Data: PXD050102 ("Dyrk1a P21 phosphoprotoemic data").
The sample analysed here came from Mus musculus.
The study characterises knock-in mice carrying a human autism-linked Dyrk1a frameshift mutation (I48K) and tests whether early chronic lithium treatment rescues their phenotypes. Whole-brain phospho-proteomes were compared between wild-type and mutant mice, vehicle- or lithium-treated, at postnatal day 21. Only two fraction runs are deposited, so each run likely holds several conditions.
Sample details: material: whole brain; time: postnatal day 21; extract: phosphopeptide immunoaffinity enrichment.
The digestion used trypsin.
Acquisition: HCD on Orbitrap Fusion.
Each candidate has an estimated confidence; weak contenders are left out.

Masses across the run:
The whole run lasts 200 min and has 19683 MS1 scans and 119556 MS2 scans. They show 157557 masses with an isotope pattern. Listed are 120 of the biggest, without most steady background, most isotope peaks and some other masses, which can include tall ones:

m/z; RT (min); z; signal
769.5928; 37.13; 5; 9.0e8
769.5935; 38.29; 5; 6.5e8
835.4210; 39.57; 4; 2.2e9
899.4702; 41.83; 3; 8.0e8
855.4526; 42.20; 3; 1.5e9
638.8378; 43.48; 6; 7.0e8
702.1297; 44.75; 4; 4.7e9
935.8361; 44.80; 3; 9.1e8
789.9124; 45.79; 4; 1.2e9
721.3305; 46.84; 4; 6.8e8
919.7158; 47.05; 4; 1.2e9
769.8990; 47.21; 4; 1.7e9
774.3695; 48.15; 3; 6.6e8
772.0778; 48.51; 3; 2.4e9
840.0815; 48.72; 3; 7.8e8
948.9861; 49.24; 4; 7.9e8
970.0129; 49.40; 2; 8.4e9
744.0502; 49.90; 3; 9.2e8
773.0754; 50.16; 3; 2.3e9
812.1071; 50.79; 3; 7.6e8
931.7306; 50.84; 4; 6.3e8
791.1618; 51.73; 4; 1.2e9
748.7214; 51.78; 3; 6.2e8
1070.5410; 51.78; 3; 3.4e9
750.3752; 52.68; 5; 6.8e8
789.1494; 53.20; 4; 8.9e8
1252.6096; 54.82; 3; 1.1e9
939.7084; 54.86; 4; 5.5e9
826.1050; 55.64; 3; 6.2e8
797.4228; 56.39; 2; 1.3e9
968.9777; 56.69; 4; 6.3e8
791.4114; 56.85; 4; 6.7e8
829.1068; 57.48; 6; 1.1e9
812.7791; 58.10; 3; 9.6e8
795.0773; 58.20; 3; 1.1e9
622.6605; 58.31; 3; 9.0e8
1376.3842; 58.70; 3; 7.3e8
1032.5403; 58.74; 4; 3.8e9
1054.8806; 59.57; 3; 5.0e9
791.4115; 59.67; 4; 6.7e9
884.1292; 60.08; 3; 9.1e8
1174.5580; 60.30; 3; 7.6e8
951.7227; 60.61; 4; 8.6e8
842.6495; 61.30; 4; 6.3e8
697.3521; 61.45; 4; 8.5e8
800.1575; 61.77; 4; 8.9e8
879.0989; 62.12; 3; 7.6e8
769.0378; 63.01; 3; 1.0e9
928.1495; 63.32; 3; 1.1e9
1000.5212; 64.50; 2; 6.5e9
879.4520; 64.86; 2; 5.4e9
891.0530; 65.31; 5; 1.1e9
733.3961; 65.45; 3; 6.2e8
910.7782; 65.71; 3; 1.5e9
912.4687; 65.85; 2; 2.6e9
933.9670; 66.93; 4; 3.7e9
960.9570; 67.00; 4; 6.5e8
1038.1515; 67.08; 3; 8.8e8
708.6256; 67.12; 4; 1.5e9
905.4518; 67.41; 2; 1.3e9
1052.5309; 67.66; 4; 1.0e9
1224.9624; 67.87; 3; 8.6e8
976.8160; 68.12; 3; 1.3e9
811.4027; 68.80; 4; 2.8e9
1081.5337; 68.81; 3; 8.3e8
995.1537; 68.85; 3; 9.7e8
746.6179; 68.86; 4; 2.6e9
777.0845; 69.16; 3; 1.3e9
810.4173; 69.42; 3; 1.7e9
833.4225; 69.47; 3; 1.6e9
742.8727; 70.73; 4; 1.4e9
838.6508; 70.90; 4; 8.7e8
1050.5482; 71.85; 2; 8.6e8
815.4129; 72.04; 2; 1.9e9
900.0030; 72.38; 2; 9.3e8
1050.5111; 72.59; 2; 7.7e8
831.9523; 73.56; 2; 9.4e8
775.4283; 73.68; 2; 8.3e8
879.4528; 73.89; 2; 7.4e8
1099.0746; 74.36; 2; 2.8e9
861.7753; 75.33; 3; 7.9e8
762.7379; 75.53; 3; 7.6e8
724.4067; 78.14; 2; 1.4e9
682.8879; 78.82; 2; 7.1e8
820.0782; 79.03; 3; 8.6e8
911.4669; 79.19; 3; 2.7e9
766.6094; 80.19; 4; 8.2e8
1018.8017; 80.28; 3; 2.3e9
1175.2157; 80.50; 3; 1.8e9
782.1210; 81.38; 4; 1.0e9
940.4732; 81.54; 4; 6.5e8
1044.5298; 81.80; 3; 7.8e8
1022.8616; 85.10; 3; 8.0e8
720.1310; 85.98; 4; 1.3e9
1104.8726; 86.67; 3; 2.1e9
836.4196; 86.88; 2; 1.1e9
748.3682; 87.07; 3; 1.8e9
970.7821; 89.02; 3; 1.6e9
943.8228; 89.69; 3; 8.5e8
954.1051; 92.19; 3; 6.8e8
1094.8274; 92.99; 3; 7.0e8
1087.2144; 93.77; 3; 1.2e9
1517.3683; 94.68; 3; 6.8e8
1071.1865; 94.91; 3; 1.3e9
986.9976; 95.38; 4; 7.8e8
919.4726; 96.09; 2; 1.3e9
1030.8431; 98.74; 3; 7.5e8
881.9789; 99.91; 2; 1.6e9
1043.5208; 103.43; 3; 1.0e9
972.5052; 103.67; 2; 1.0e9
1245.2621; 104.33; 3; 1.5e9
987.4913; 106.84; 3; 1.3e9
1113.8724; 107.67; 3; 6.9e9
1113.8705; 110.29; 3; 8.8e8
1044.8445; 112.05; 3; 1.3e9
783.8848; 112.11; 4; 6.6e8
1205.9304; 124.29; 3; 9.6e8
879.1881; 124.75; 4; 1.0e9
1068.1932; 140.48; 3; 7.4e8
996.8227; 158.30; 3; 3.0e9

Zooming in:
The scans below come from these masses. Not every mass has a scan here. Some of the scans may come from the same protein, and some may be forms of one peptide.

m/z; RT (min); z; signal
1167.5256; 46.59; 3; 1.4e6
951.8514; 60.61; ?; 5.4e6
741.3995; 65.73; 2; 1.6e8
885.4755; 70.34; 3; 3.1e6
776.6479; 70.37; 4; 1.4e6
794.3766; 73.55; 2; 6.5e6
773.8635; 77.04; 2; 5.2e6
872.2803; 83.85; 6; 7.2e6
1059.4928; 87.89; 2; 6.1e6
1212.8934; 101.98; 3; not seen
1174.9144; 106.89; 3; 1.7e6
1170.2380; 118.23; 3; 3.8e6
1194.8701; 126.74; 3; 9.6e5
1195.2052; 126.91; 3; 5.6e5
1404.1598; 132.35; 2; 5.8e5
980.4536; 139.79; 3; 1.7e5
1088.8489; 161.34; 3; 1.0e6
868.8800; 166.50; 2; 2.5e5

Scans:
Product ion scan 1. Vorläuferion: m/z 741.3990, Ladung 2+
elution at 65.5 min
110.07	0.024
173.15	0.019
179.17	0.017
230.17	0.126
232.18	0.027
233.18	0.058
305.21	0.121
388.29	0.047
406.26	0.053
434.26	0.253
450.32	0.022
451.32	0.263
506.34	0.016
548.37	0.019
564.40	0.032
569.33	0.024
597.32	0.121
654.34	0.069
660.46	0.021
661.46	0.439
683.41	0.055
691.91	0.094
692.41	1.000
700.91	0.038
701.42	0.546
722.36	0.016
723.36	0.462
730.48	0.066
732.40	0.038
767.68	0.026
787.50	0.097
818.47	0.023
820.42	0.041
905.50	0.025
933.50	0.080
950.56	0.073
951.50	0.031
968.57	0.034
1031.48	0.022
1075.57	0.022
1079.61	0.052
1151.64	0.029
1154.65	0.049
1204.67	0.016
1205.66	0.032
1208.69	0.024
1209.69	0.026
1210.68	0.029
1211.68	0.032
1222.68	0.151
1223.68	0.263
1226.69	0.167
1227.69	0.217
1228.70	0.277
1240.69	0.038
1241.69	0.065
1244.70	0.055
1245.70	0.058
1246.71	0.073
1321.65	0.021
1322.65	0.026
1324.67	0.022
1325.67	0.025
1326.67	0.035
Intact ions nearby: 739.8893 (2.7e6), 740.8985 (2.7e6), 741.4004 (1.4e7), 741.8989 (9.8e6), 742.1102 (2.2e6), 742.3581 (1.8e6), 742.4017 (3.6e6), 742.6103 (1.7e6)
Assigned peaks:
y1 +K[TMTpro]: 451.32
y2 +L: 564.40
y3 +P: 661.46
b1 +[TMTpro]-E: 434.26
b2 +Y: 597.32
b3 +G: 654.34
b6 +S[Phospho]PL: 1031.48
y4-H3PO4: 730.48
y5-H3PO4: 787.50
y6-H3PO4: 950.56
b4-H3PO4: 723.36
b5-H3PO4: 820.42
b6-H3PO4: 933.50
a1: 406.26
a2: 569.33
parent-H3PO4++: 692.41
parent-H2O++: 732.40
whole tag: 305.21
Assignment: [TMTpro]-EYGS[Phospho]PLK[TMTpro]
Posterior probability: 0.99
From: Cyclin-dependent kinase 11B (Cdk11b, P24788)

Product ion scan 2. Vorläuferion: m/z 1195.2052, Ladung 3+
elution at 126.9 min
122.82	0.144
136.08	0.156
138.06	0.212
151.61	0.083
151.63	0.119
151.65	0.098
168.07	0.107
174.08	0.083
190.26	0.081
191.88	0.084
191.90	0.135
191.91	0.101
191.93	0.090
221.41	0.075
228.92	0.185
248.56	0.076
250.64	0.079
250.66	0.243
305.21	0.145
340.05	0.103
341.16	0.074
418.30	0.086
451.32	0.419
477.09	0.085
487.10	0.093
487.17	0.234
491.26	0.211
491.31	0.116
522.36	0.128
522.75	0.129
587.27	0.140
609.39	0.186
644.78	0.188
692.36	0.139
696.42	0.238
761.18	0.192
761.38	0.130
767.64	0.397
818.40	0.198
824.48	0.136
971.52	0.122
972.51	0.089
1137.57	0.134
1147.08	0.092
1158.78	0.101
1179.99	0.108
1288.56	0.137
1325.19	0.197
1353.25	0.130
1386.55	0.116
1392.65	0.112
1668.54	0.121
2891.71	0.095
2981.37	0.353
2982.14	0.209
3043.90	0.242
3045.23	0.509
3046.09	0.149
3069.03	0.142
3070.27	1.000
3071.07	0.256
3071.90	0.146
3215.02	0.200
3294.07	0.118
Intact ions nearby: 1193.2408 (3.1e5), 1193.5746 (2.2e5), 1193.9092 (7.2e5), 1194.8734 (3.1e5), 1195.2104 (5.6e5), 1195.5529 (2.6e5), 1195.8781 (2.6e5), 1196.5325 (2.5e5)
Assigned peaks:
y1 +K[TMTpro]: 451.32
y2 +A: 522.36
y3 +S: 609.39
y4 +S: 696.42
y5 +Q: 824.48
y6 +M[Oxidation]: 971.52
y9 +C[Carbamidomethyl]NF: 1392.65
b5: 692.36
b11: 1386.55
b6-H3PO4: 761.38
b7-H3PO4: 818.40
b11-H3PO4: 1288.56
internal GDS[Phospho]: 340.05
Imm-Y: 136.08
whole tag: 305.21
Assignment: [TMTpro]-GTGGDS[Phospho]GPEEDYLSLGAEAC[Carbamidomethyl]NFM[Oxidation]QSSAK[TMTpro] selected as M+1
Posterior probability: 0.90
From: Synaptopodin-2 (Synpo2, Q91YE8)

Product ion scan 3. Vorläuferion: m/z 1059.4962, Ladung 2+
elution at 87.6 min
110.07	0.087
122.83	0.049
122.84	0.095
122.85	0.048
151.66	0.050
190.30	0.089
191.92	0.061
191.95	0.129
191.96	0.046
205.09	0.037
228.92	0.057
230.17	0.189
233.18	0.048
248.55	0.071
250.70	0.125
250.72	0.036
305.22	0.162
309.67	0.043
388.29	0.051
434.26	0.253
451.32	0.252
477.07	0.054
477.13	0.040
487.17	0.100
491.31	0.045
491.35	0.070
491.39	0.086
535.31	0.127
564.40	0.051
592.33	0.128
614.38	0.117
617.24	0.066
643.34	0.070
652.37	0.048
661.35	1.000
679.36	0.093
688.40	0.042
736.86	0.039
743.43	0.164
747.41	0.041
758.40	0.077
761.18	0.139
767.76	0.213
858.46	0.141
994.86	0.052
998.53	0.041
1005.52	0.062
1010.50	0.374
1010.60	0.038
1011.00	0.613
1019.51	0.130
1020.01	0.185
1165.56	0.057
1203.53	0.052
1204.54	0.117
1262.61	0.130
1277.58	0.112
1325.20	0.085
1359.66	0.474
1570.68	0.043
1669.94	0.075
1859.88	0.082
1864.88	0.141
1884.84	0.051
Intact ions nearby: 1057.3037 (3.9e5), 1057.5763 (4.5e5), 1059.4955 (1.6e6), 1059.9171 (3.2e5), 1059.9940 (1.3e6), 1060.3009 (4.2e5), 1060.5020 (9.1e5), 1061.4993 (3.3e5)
Assigned peaks:
y1 +K[TMTpro]: 451.32
y2 +Y: 614.38
y3 +E: 743.43
y4 +D: 858.46
y5 +F: 1005.52
y6 +C[Carbamidomethyl]: 1165.56
y7 +P: 1262.61
y8 +P: 1359.66
b1 +[TMTpro]-E: 434.26
b2 +T: 535.31
b3 +G: 592.33
b4-H3PO4: 661.35
b5-H3PO4: 758.40
b9-H3PO4: 1277.58
parent-H3PO4++: 1010.50
internal PPC[Carbamidomethyl]FD: 617.24
whole tag: 305.22
parent-H3PO4++ M+1: 1011.00
Assignment: [TMTpro]-ETGS[Phospho]PPC[Carbamidomethyl]FDEYK[TMTpro]
Posterior probability: 0.99
From: PR domain zinc finger protein 2 (Prdm2, A2A7B5)

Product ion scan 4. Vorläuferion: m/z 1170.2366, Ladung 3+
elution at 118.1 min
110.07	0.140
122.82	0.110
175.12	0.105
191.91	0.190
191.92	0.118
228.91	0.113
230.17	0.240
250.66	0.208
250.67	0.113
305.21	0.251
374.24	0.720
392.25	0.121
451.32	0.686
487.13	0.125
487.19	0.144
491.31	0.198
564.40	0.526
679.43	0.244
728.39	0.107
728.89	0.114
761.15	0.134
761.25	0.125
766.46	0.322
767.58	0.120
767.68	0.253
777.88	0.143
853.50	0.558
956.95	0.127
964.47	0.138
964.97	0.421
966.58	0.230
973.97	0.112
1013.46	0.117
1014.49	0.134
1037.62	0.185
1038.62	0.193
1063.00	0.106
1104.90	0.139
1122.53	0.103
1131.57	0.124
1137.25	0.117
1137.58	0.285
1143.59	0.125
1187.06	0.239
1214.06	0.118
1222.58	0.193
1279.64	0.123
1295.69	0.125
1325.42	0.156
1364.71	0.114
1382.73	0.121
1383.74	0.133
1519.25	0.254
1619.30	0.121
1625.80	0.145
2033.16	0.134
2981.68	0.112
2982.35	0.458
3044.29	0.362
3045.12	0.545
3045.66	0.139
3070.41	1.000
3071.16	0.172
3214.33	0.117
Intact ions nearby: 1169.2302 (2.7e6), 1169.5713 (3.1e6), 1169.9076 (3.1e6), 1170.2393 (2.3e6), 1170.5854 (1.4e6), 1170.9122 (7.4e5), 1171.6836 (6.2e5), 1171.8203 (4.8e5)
Assigned peaks:
y1 +K[TMTpro]: 451.32
y2 +I: 564.40
y3 +D: 679.43
y4 +S: 766.46
y5 +S: 853.50
y6 +L: 966.58
y7 +A: 1037.62
y9 +EE: 1295.69
y10 +S: 1382.73
b10-H3PO4++: 728.89
b14-H3PO4++: 964.97
b15-H3PO4++: 1014.49
b17-H3PO4++: 1122.53
b18-H3PO4++: 1187.06
b19-H3PO4++: 1222.58
parent-H3PO4+++: 1137.25
whole tag: 305.21
y7 M+1: 1038.62
parent-H3PO4+++ M+1: 1137.58
y10 M+1: 1383.74
Assignment: [TMTpro]-S[Phospho]PQ[Deamidated]RPFPMIDENNDVSEEALSSDIK[TMTpro] selected as M+1
Posterior probability: 0.30
Could also be: [TMTpro]-S[Phospho]PQRPFPMIDEN[Deamidated]NDVSEEALSSDIK[TMTpro] selected as M+1 (confidence 0.30); [TMTpro]-S[Phospho]PQRPFPMIDENN[Deamidated]DVSEEALSSDIK[TMTpro] selected as M+1 (confidence 0.25); another sequence or form (confidence 0.15)
From: Isoform 2 of DNA repair protein SWI5 homolog (Swi5, Q8K3D3-2) (or a close relative)

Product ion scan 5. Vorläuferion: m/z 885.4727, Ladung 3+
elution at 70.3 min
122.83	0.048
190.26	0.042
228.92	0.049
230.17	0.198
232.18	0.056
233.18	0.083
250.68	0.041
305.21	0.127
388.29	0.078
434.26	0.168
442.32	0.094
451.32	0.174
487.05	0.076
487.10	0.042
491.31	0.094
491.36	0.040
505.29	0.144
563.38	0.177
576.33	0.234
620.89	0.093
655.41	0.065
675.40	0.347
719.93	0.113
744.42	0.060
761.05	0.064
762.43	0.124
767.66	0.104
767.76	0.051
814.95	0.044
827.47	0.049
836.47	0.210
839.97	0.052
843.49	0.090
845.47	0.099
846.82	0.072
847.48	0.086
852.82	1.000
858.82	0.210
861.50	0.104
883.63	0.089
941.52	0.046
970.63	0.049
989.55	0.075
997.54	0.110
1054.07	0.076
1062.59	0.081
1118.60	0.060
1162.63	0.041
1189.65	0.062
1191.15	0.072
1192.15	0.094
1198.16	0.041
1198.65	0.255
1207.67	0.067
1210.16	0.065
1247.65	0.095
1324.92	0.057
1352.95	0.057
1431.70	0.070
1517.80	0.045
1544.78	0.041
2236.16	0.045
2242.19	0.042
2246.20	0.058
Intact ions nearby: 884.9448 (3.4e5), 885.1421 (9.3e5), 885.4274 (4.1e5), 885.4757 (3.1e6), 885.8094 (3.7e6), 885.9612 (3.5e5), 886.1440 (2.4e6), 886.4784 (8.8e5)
Assigned peaks:
y1 +K[TMTpro]: 451.32
y2 +K[TMTpro]: 883.63
y2++: 442.32
y4++ +LE: 563.38
y5++ +D: 620.89
b1 +[TMTpro]-E: 434.26
b2 +A: 505.29
b3 +A: 576.33
b4 +V: 675.40
b5 +S: 762.43
b6 +V: 861.50
b7 +Q: 989.55
b8 +E: 1118.60
b9 +E: 1247.65
y6-H3PO4++: 655.41
y7-H3PO4++: 719.93
y11-H3PO4++: 941.52
b5-H2O: 744.42
b6-H2O: 843.49
b11-H3PO4: 1431.70
b12-H3PO4: 1544.78
parent-H3PO4+++: 852.82
whole tag: 305.21
Assignment: [TMTpro]-EAAVSVQEES[Phospho]DLEK[TMTpro]K[TMTpro]
Posterior probability: 0.99
From: Cytoplasmic dynein 1 intermediate chain 2 (Dync1i2, O88487)

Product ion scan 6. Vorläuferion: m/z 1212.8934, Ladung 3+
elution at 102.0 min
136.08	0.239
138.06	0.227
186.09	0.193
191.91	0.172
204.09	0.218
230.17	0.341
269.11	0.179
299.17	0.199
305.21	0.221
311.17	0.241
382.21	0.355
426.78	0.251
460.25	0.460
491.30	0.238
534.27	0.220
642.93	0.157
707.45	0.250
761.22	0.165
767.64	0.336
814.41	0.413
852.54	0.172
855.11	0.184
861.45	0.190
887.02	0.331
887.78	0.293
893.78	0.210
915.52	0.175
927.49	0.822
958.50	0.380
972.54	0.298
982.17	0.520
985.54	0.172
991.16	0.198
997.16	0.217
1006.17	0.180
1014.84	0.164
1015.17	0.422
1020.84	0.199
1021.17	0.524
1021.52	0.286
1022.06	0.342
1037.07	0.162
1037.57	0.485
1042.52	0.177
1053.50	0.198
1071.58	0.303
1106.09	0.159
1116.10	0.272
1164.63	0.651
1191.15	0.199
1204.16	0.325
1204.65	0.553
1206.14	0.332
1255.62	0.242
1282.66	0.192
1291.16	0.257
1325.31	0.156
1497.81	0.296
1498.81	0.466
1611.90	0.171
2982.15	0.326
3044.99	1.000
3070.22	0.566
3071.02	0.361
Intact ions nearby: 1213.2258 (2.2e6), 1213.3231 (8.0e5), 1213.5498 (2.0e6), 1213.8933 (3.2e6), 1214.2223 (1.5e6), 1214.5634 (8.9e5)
Assigned peaks: no assignments
Assignment: no confident match

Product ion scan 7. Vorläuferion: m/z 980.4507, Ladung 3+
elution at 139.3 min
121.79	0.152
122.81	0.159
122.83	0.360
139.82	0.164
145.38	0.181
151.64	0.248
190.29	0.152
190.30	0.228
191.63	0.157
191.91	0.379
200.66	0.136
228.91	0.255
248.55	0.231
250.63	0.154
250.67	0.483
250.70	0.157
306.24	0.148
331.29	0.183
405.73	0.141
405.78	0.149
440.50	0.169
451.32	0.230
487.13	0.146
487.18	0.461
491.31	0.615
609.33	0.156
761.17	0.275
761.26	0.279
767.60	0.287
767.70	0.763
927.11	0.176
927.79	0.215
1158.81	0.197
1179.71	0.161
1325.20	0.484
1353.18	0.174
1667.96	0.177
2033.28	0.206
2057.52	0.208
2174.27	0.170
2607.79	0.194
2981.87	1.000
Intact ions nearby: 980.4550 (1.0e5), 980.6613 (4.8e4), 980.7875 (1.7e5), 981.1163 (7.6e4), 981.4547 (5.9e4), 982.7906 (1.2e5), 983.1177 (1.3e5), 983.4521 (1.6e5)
Assigned peaks: no assignments
Assignment: unassigned

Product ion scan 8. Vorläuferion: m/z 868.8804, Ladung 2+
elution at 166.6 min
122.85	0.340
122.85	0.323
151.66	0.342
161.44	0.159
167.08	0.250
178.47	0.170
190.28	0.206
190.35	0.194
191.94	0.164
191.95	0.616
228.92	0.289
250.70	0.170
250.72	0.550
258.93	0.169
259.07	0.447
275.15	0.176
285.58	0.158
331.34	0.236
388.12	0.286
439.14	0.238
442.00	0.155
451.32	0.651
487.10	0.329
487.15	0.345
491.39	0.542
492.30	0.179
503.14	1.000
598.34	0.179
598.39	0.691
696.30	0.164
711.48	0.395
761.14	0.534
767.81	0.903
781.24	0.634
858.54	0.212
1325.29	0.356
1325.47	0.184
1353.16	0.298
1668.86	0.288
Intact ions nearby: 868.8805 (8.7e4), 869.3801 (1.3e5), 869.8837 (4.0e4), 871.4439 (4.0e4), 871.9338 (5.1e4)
Assigned peaks:
y1 +K[TMTpro]: 451.32
y2 +F: 598.39
y3 +L: 711.48
y4 +F: 858.54
b2-H3PO4: 259.07
b3-H3PO4: 388.12
b4-H3PO4: 503.14
b6-H3PO4: 781.24
Assignment: [Acetyl]-S[Phospho]M[Oxidation]EDYDFLFK[TMTpro]
Posterior probability: 0.99
From: Ras-related protein Rab-30 (Rab30, Q923S9)

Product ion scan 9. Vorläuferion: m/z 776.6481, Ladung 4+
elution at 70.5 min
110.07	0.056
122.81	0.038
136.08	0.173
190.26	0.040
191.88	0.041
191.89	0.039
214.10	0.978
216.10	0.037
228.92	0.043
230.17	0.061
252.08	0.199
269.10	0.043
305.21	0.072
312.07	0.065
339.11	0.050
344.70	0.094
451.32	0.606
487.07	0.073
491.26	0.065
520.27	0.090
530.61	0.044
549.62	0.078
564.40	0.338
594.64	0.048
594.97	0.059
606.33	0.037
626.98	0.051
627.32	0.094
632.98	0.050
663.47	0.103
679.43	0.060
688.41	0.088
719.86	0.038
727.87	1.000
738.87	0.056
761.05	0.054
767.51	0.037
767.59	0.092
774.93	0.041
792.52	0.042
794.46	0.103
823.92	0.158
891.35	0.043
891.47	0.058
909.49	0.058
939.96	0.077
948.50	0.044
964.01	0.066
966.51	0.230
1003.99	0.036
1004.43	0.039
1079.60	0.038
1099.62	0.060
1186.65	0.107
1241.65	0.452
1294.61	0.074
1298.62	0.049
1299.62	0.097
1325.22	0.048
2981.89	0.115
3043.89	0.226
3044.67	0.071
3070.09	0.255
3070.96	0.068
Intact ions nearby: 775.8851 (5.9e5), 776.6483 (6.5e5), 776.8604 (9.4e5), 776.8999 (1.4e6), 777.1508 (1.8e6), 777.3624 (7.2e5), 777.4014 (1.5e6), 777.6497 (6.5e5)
Assigned peaks:
y1 +K[TMTpro]: 451.32
y2 +L: 564.40
y3 +D: 679.43
y4 +D: 794.46
y5 +D: 909.49
y6 +G: 966.51
y7 +L: 1079.60
b6++: 520.27
b11++: 738.87
b12+++ +L: 530.61
b13++ +G: 823.92
b13+++: 549.62
b15+++ +YS: 632.98
y5-H2O: 891.47
y6-H2O: 948.50
b4-H3PO4: 688.41
b4-H3PO4++: 344.70
b13-H3PO4++: 774.93
b15-H2O++: 939.96
b16-H3PO4++: 964.01
b16-H2O++: 1003.99
Imm-Y: 136.08
whole tag: 305.21
Assignment: [TMTpro]-RGTS[Phospho]PRPPEGGLGYSQLGDDDLK[TMTpro]
Posterior probability: 0.90
Could also be: [TMTpro]-RGT[Phospho]SPRPPEGGLGYSQLGDDDLK[TMTpro] (confidence 0.10)
These differ only in where the modification sits.
From: Cyclin-dependent kinase 11B (Cdk11b, P24788)

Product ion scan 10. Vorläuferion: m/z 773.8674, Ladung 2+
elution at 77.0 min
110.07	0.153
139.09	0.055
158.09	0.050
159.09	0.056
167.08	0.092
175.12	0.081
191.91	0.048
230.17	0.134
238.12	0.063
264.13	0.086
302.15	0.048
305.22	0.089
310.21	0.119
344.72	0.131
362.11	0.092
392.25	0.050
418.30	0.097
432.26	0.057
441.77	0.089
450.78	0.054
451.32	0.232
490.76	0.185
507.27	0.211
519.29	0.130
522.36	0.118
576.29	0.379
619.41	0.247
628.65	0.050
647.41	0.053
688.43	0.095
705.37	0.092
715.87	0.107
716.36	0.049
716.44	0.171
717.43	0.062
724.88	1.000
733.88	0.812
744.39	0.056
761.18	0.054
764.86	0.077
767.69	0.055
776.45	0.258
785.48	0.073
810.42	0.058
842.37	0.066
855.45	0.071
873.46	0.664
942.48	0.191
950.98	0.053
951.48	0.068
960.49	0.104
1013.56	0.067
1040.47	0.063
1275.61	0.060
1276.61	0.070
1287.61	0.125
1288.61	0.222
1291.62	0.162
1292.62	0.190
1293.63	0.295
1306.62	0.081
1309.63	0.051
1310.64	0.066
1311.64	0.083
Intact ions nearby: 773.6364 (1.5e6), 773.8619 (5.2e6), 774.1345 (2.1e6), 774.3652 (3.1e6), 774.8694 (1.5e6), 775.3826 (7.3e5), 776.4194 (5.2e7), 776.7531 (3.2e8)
Assigned peaks:
y1 +R: 175.12
y4 +LSG: 432.26
y5 +S: 519.29
y6 +W: 705.37
y8 +PA: 873.46
b1 +[TMTpro]-S: 392.25
b2 +D: 507.27
b5 +S[Phospho]PA: 842.37
y1-NH3: 158.09
y3-NH3: 302.15
y8-H2O: 855.45
y9-H3PO4: 942.48
b3-H3PO4: 576.29
b5-H3PO4: 744.39
parent-H3PO4++: 724.88
parent-H2O++: 764.86
Imm-W: 159.09
whole tag: 305.22
Assignment: [TMTpro]-SDS[Phospho]PAWSLSGR
Posterior probability: 0.99
From: PR domain zinc finger protein 2 (Prdm2, A2A7B5)

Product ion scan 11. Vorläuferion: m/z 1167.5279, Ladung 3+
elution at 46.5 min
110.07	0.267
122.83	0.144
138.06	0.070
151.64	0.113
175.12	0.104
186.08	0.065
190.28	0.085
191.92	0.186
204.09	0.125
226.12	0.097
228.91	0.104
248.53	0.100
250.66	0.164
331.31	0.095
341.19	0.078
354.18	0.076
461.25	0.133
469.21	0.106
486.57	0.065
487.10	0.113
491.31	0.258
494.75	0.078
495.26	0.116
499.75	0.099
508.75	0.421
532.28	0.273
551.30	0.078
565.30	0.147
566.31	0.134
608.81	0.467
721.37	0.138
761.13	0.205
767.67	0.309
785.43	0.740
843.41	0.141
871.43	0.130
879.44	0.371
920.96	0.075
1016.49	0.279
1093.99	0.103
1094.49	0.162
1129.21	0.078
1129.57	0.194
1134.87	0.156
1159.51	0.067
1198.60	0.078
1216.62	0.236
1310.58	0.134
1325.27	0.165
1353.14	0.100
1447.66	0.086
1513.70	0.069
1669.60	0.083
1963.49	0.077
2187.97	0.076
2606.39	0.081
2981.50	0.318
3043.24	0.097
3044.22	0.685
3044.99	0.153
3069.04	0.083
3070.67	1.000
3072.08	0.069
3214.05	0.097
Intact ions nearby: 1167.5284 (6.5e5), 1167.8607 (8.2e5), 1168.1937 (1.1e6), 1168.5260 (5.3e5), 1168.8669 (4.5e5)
Assigned peaks:
y1 +R: 175.12
y4 +TAN: 461.25
y5 +A: 532.28
y8 +PGV: 785.43
b3 +[TMTpro]-SSS: 566.31
b6 +PSE: 879.44
b7 +H: 1016.49
b7++: 508.75
b8++ +L: 565.30
b9 +S: 1216.62
b9++: 608.81
b11++ +PQ: 721.37
b14++ +QDG: 871.43
b15++ +V: 920.96
y15-H3PO4: 1447.66
y22-H3PO4++: 1093.99
b7-H2O++: 499.75
b9-H2O: 1198.60
parent-H3PO4+++: 1134.87
internal PQ: 226.12
internal PQQ: 354.18
internal PQQD: 469.21
Imm-H: 110.07
y22-H3PO4++ M+1: 1094.49
Assignment: [TMTpro]-SSSPSEHLSPQQDGVDTSC[Carbamidomethyl]STGS[Phospho]PGVATANR
Posterior probability: 0.55
Could also be: [TMTpro]-SSSPSEHLSPQQDGVDTSC[Carbamidomethyl]S[Phospho]TGSPGVATANR (confidence 0.15); [TMTpro]-SSSPSEHLSPQQDGVDTS[Phospho]C[Carbamidomethyl]STGSPGVATANR (confidence 0.10); [TMTpro]-SSSPSEHLSPQQDGVDTSC[Carbamidomethyl]ST[Phospho]GSPGVATANR (confidence 0.05); another sequence or form (confidence 0.15)
These differ only in where the modification sits.
From: Sphingosine 1-phosphate receptor 5 (S1pr5, Q91X56)

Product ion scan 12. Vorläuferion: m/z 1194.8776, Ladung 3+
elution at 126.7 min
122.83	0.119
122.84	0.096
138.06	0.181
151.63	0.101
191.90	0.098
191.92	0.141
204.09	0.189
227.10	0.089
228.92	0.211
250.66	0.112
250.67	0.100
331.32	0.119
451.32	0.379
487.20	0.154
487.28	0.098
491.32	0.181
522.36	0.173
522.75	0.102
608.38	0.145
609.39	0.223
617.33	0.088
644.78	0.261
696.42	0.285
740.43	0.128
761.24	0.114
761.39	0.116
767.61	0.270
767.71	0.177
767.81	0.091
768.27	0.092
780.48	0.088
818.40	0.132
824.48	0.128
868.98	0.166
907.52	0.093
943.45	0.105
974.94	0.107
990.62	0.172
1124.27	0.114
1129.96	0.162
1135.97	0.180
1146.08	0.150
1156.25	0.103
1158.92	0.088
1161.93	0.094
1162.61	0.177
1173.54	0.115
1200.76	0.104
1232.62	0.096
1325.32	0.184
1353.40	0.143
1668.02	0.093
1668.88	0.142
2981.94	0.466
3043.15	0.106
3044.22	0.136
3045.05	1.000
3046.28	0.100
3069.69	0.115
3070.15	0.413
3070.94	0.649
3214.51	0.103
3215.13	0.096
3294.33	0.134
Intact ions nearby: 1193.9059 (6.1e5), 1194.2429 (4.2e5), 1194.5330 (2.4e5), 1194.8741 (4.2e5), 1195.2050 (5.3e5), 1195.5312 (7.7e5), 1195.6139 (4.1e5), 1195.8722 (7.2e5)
Assigned peaks:
y1 +K[TMTpro]: 451.32
y2 +A: 522.36
y3 +S: 609.39
y4 +S: 696.42
y5 +Q: 824.48
y8 +NFM[Oxidation]: 1232.62
y6-CH4SO: 907.52
y25-NH3: 3046.28
b7-H3PO4: 818.40
b10-H3PO4: 1173.54
b26-NH3: 3044.22
Assignment: [TMTpro]-GTGGDS[Phospho]GPEEDYLSLGAEAC[Carbamidomethyl]NFM[Oxidation]QSSAK[TMTpro]
Posterior probability: 0.85
Could also be: [TMTpro]-GT[Phospho]GGDSGPEEDYLSLGAEAC[Carbamidomethyl]NFM[Oxidation]QSSAK[TMTpro] (confidence 0.05)
These differ only in where the modification sits.
From: Synaptopodin-2 (Synpo2, Q91YE8)

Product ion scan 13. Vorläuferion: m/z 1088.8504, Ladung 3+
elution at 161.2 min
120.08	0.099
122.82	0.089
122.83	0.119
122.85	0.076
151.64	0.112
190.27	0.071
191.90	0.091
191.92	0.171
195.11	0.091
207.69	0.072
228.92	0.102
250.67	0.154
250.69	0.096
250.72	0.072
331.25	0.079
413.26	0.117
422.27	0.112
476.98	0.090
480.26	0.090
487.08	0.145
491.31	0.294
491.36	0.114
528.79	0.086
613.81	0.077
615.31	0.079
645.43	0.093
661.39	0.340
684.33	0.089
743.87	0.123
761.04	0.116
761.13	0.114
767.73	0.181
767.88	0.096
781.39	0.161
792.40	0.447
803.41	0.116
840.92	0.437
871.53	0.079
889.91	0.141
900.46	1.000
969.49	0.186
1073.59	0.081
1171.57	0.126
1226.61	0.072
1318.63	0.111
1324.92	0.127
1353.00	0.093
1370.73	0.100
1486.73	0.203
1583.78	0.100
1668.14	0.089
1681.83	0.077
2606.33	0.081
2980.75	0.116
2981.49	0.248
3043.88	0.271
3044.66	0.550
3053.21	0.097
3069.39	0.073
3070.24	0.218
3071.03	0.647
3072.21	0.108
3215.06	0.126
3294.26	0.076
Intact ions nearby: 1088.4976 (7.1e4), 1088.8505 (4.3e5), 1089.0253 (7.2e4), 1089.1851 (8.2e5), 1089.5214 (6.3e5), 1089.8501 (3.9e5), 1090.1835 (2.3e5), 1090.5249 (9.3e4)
Assigned peaks:
y4: 480.26
y7 +PPE: 803.41
y8 +P: 900.46
y16++: 889.91
b2 +[TMTpro]-SV: 491.31
b6: 969.49
b8 +SD: 1171.57
b9 +F: 1318.63
b11 +PA: 1486.73
b12 +P: 1583.78
y12-H3PO4: 1226.61
y12-H3PO4++: 613.81
y14-H3PO4++: 743.87
y15-H3PO4++: 792.40
y16-H3PO4++: 840.92
b4-H3PO4: 661.39
b6-H3PO4: 871.53
b8-H3PO4: 1073.59
internal PP: 195.11
internal PPYSAV: 615.31
Imm-F: 120.08
Assignment: [TMTpro]-SVTS[Phospho]PISDFPAPPPYSAVS[Phospho]PPPEAFSR
Posterior probability: 0.65
Could also be: [TMTpro]-SVTS[Phospho]PISDFPAPPPYS[Phospho]AVSPPPEAFSR (confidence 0.15); another sequence or form (confidence 0.20)
These differ only in where the modification sits.
From: Synaptopodin-2 (Synpo2, Q91YE8), if the peptide is right

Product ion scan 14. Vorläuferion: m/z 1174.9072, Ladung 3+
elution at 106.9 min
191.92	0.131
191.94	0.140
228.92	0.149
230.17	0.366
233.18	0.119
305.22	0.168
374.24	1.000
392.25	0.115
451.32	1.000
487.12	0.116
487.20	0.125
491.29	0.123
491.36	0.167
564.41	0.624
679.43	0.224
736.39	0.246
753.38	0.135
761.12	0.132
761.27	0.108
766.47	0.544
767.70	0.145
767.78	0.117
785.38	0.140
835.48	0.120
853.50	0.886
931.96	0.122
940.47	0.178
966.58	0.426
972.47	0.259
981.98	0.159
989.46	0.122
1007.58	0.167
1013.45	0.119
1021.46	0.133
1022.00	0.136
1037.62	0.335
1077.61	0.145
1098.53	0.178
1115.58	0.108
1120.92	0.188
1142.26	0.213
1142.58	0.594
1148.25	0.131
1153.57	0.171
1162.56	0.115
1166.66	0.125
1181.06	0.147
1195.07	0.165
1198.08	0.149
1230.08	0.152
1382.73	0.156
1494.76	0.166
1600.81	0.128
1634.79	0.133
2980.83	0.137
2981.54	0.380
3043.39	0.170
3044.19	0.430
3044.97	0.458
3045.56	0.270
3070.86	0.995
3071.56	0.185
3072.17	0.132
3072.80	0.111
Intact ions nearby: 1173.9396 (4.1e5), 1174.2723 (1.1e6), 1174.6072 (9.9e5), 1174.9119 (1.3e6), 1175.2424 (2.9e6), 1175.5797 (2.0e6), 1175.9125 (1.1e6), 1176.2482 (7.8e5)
Assigned peaks:
y1 +K[TMTpro]: 451.32
y2 +I: 564.41
y3 +D: 679.43
y4 +S: 766.47
y5 +S: 853.50
y6 +L: 966.58
y7 +A: 1037.62
y8 +E: 1166.66
y10 +SE: 1382.73
b10++: 785.38
b14++: 1021.46
y5-H2O: 835.48
b10-H3PO4++: 736.39
b11-H3PO4: 1600.81
b11-CH4SO: 1634.79
b14-H3PO4++: 972.47
b15-H3PO4++: 1022.00
b19-H3PO4++: 1230.08
parent-H3PO4+++: 1142.26
parent-CH4SO+++: 1153.57
whole tag: 305.22
parent-H3PO4+++ M+1: 1142.58
Assignment: [TMTpro]-S[Phospho]PQRPFPM[Oxidation]IDENNDVSEEALSSDIK[TMTpro]
Posterior probability: 0.99
From: Isoform 2 of DNA repair protein SWI5 homolog (Swi5, Q8K3D3-2) (or a close relative)

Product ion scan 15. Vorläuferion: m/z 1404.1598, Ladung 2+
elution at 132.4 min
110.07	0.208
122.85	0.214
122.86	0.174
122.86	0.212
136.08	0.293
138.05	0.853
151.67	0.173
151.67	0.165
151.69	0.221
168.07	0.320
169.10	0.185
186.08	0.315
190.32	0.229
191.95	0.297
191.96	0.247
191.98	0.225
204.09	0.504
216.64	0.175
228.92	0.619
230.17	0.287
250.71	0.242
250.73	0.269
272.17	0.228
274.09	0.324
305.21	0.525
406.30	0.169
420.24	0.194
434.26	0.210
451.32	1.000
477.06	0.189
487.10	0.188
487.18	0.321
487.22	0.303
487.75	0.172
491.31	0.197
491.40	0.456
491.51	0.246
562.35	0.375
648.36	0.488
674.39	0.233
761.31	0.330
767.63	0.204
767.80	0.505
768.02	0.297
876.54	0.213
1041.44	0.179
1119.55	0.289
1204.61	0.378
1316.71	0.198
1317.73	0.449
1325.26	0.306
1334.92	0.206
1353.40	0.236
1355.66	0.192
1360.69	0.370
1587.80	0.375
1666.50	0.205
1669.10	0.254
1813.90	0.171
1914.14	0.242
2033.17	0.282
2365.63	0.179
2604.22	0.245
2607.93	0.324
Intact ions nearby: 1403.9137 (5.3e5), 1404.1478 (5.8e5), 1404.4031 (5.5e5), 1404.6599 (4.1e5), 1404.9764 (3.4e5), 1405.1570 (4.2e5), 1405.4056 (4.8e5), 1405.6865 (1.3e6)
Assigned peaks: no assignments
Assignment: unidentified

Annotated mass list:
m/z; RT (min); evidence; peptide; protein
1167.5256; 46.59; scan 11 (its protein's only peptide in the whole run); [TMTpro]-SSSPSEHLSPQQDGVDTSC[Carbamidomethyl]STGS[Phospho]PGVATANR (site uncertain); S1pr5 (rests on one peptide)
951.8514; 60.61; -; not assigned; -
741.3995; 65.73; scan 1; [TMTpro]-EYGS[Phospho]PLK[TMTpro]; Cdk11b
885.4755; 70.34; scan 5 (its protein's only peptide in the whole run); [TMTpro]-EAAVSVQEES[Phospho]DLEK[TMTpro]K[TMTpro]; Dync1i2 (rests on one peptide)
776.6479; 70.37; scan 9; [TMTpro]-RGTS[Phospho]PRPPEGGLGYSQLGDDDLK[TMTpro] (site uncertain); Cdk11b
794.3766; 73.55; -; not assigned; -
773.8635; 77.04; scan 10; [TMTpro]-SDS[Phospho]PAWSLSGR; Prdm2
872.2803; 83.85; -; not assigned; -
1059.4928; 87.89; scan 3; [TMTpro]-ETGS[Phospho]PPC[Carbamidomethyl]FDEYK[TMTpro]; Prdm2
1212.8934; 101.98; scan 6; not assigned; -
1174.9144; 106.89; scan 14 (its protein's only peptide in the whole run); [TMTpro]-S[Phospho]PQRPFPM[Oxidation]IDENNDVSEEALSSDIK[TMTpro]; Swi5 (or a close relative) (rests on one peptide)
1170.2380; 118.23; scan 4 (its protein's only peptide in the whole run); [TMTpro]-S[Phospho]PQ[Deamidated]RPFPMIDENNDVSEEALSSDIK[TMTpro] selected as M+1 (uncertain); Swi5 (or a close relative) (rests on one peptide)
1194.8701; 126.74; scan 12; [TMTpro]-GTGGDS[Phospho]GPEEDYLSLGAEAC[Carbamidomethyl]NFM[Oxidation]QSSAK[TMTpro] (site uncertain); Synpo2
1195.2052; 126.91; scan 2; [TMTpro]-GTGGDS[Phospho]GPEEDYLSLGAEAC[Carbamidomethyl]NFM[Oxidation]QSSAK[TMTpro] selected as M+1; Synpo2
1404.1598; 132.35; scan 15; not assigned; -
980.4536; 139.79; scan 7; not assigned; -
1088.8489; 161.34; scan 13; [TMTpro]-SVTS[Phospho]PISDFPAPPPYSAVS[Phospho]PPPEAFSR (uncertain); Synpo2, if the peptide is right
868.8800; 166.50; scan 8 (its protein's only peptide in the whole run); [Acetyl]-S[Phospho]M[Oxidation]EDYDFLFK[TMTpro]; Rab30 (rests on one peptide)

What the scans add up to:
- Scans 1 and 9: 2 peptides of Cyclin-dependent kinase 11B (Cdk11b, P24788). These scans cover residues 575-581 and 738-760 of its 784 residues.
- Scans 3 and 10: 2 peptides of PR domain zinc finger protein 2 (Prdm2, A2A7B5). These scans cover residues 775-785 and 789-800 of its 1709 residues.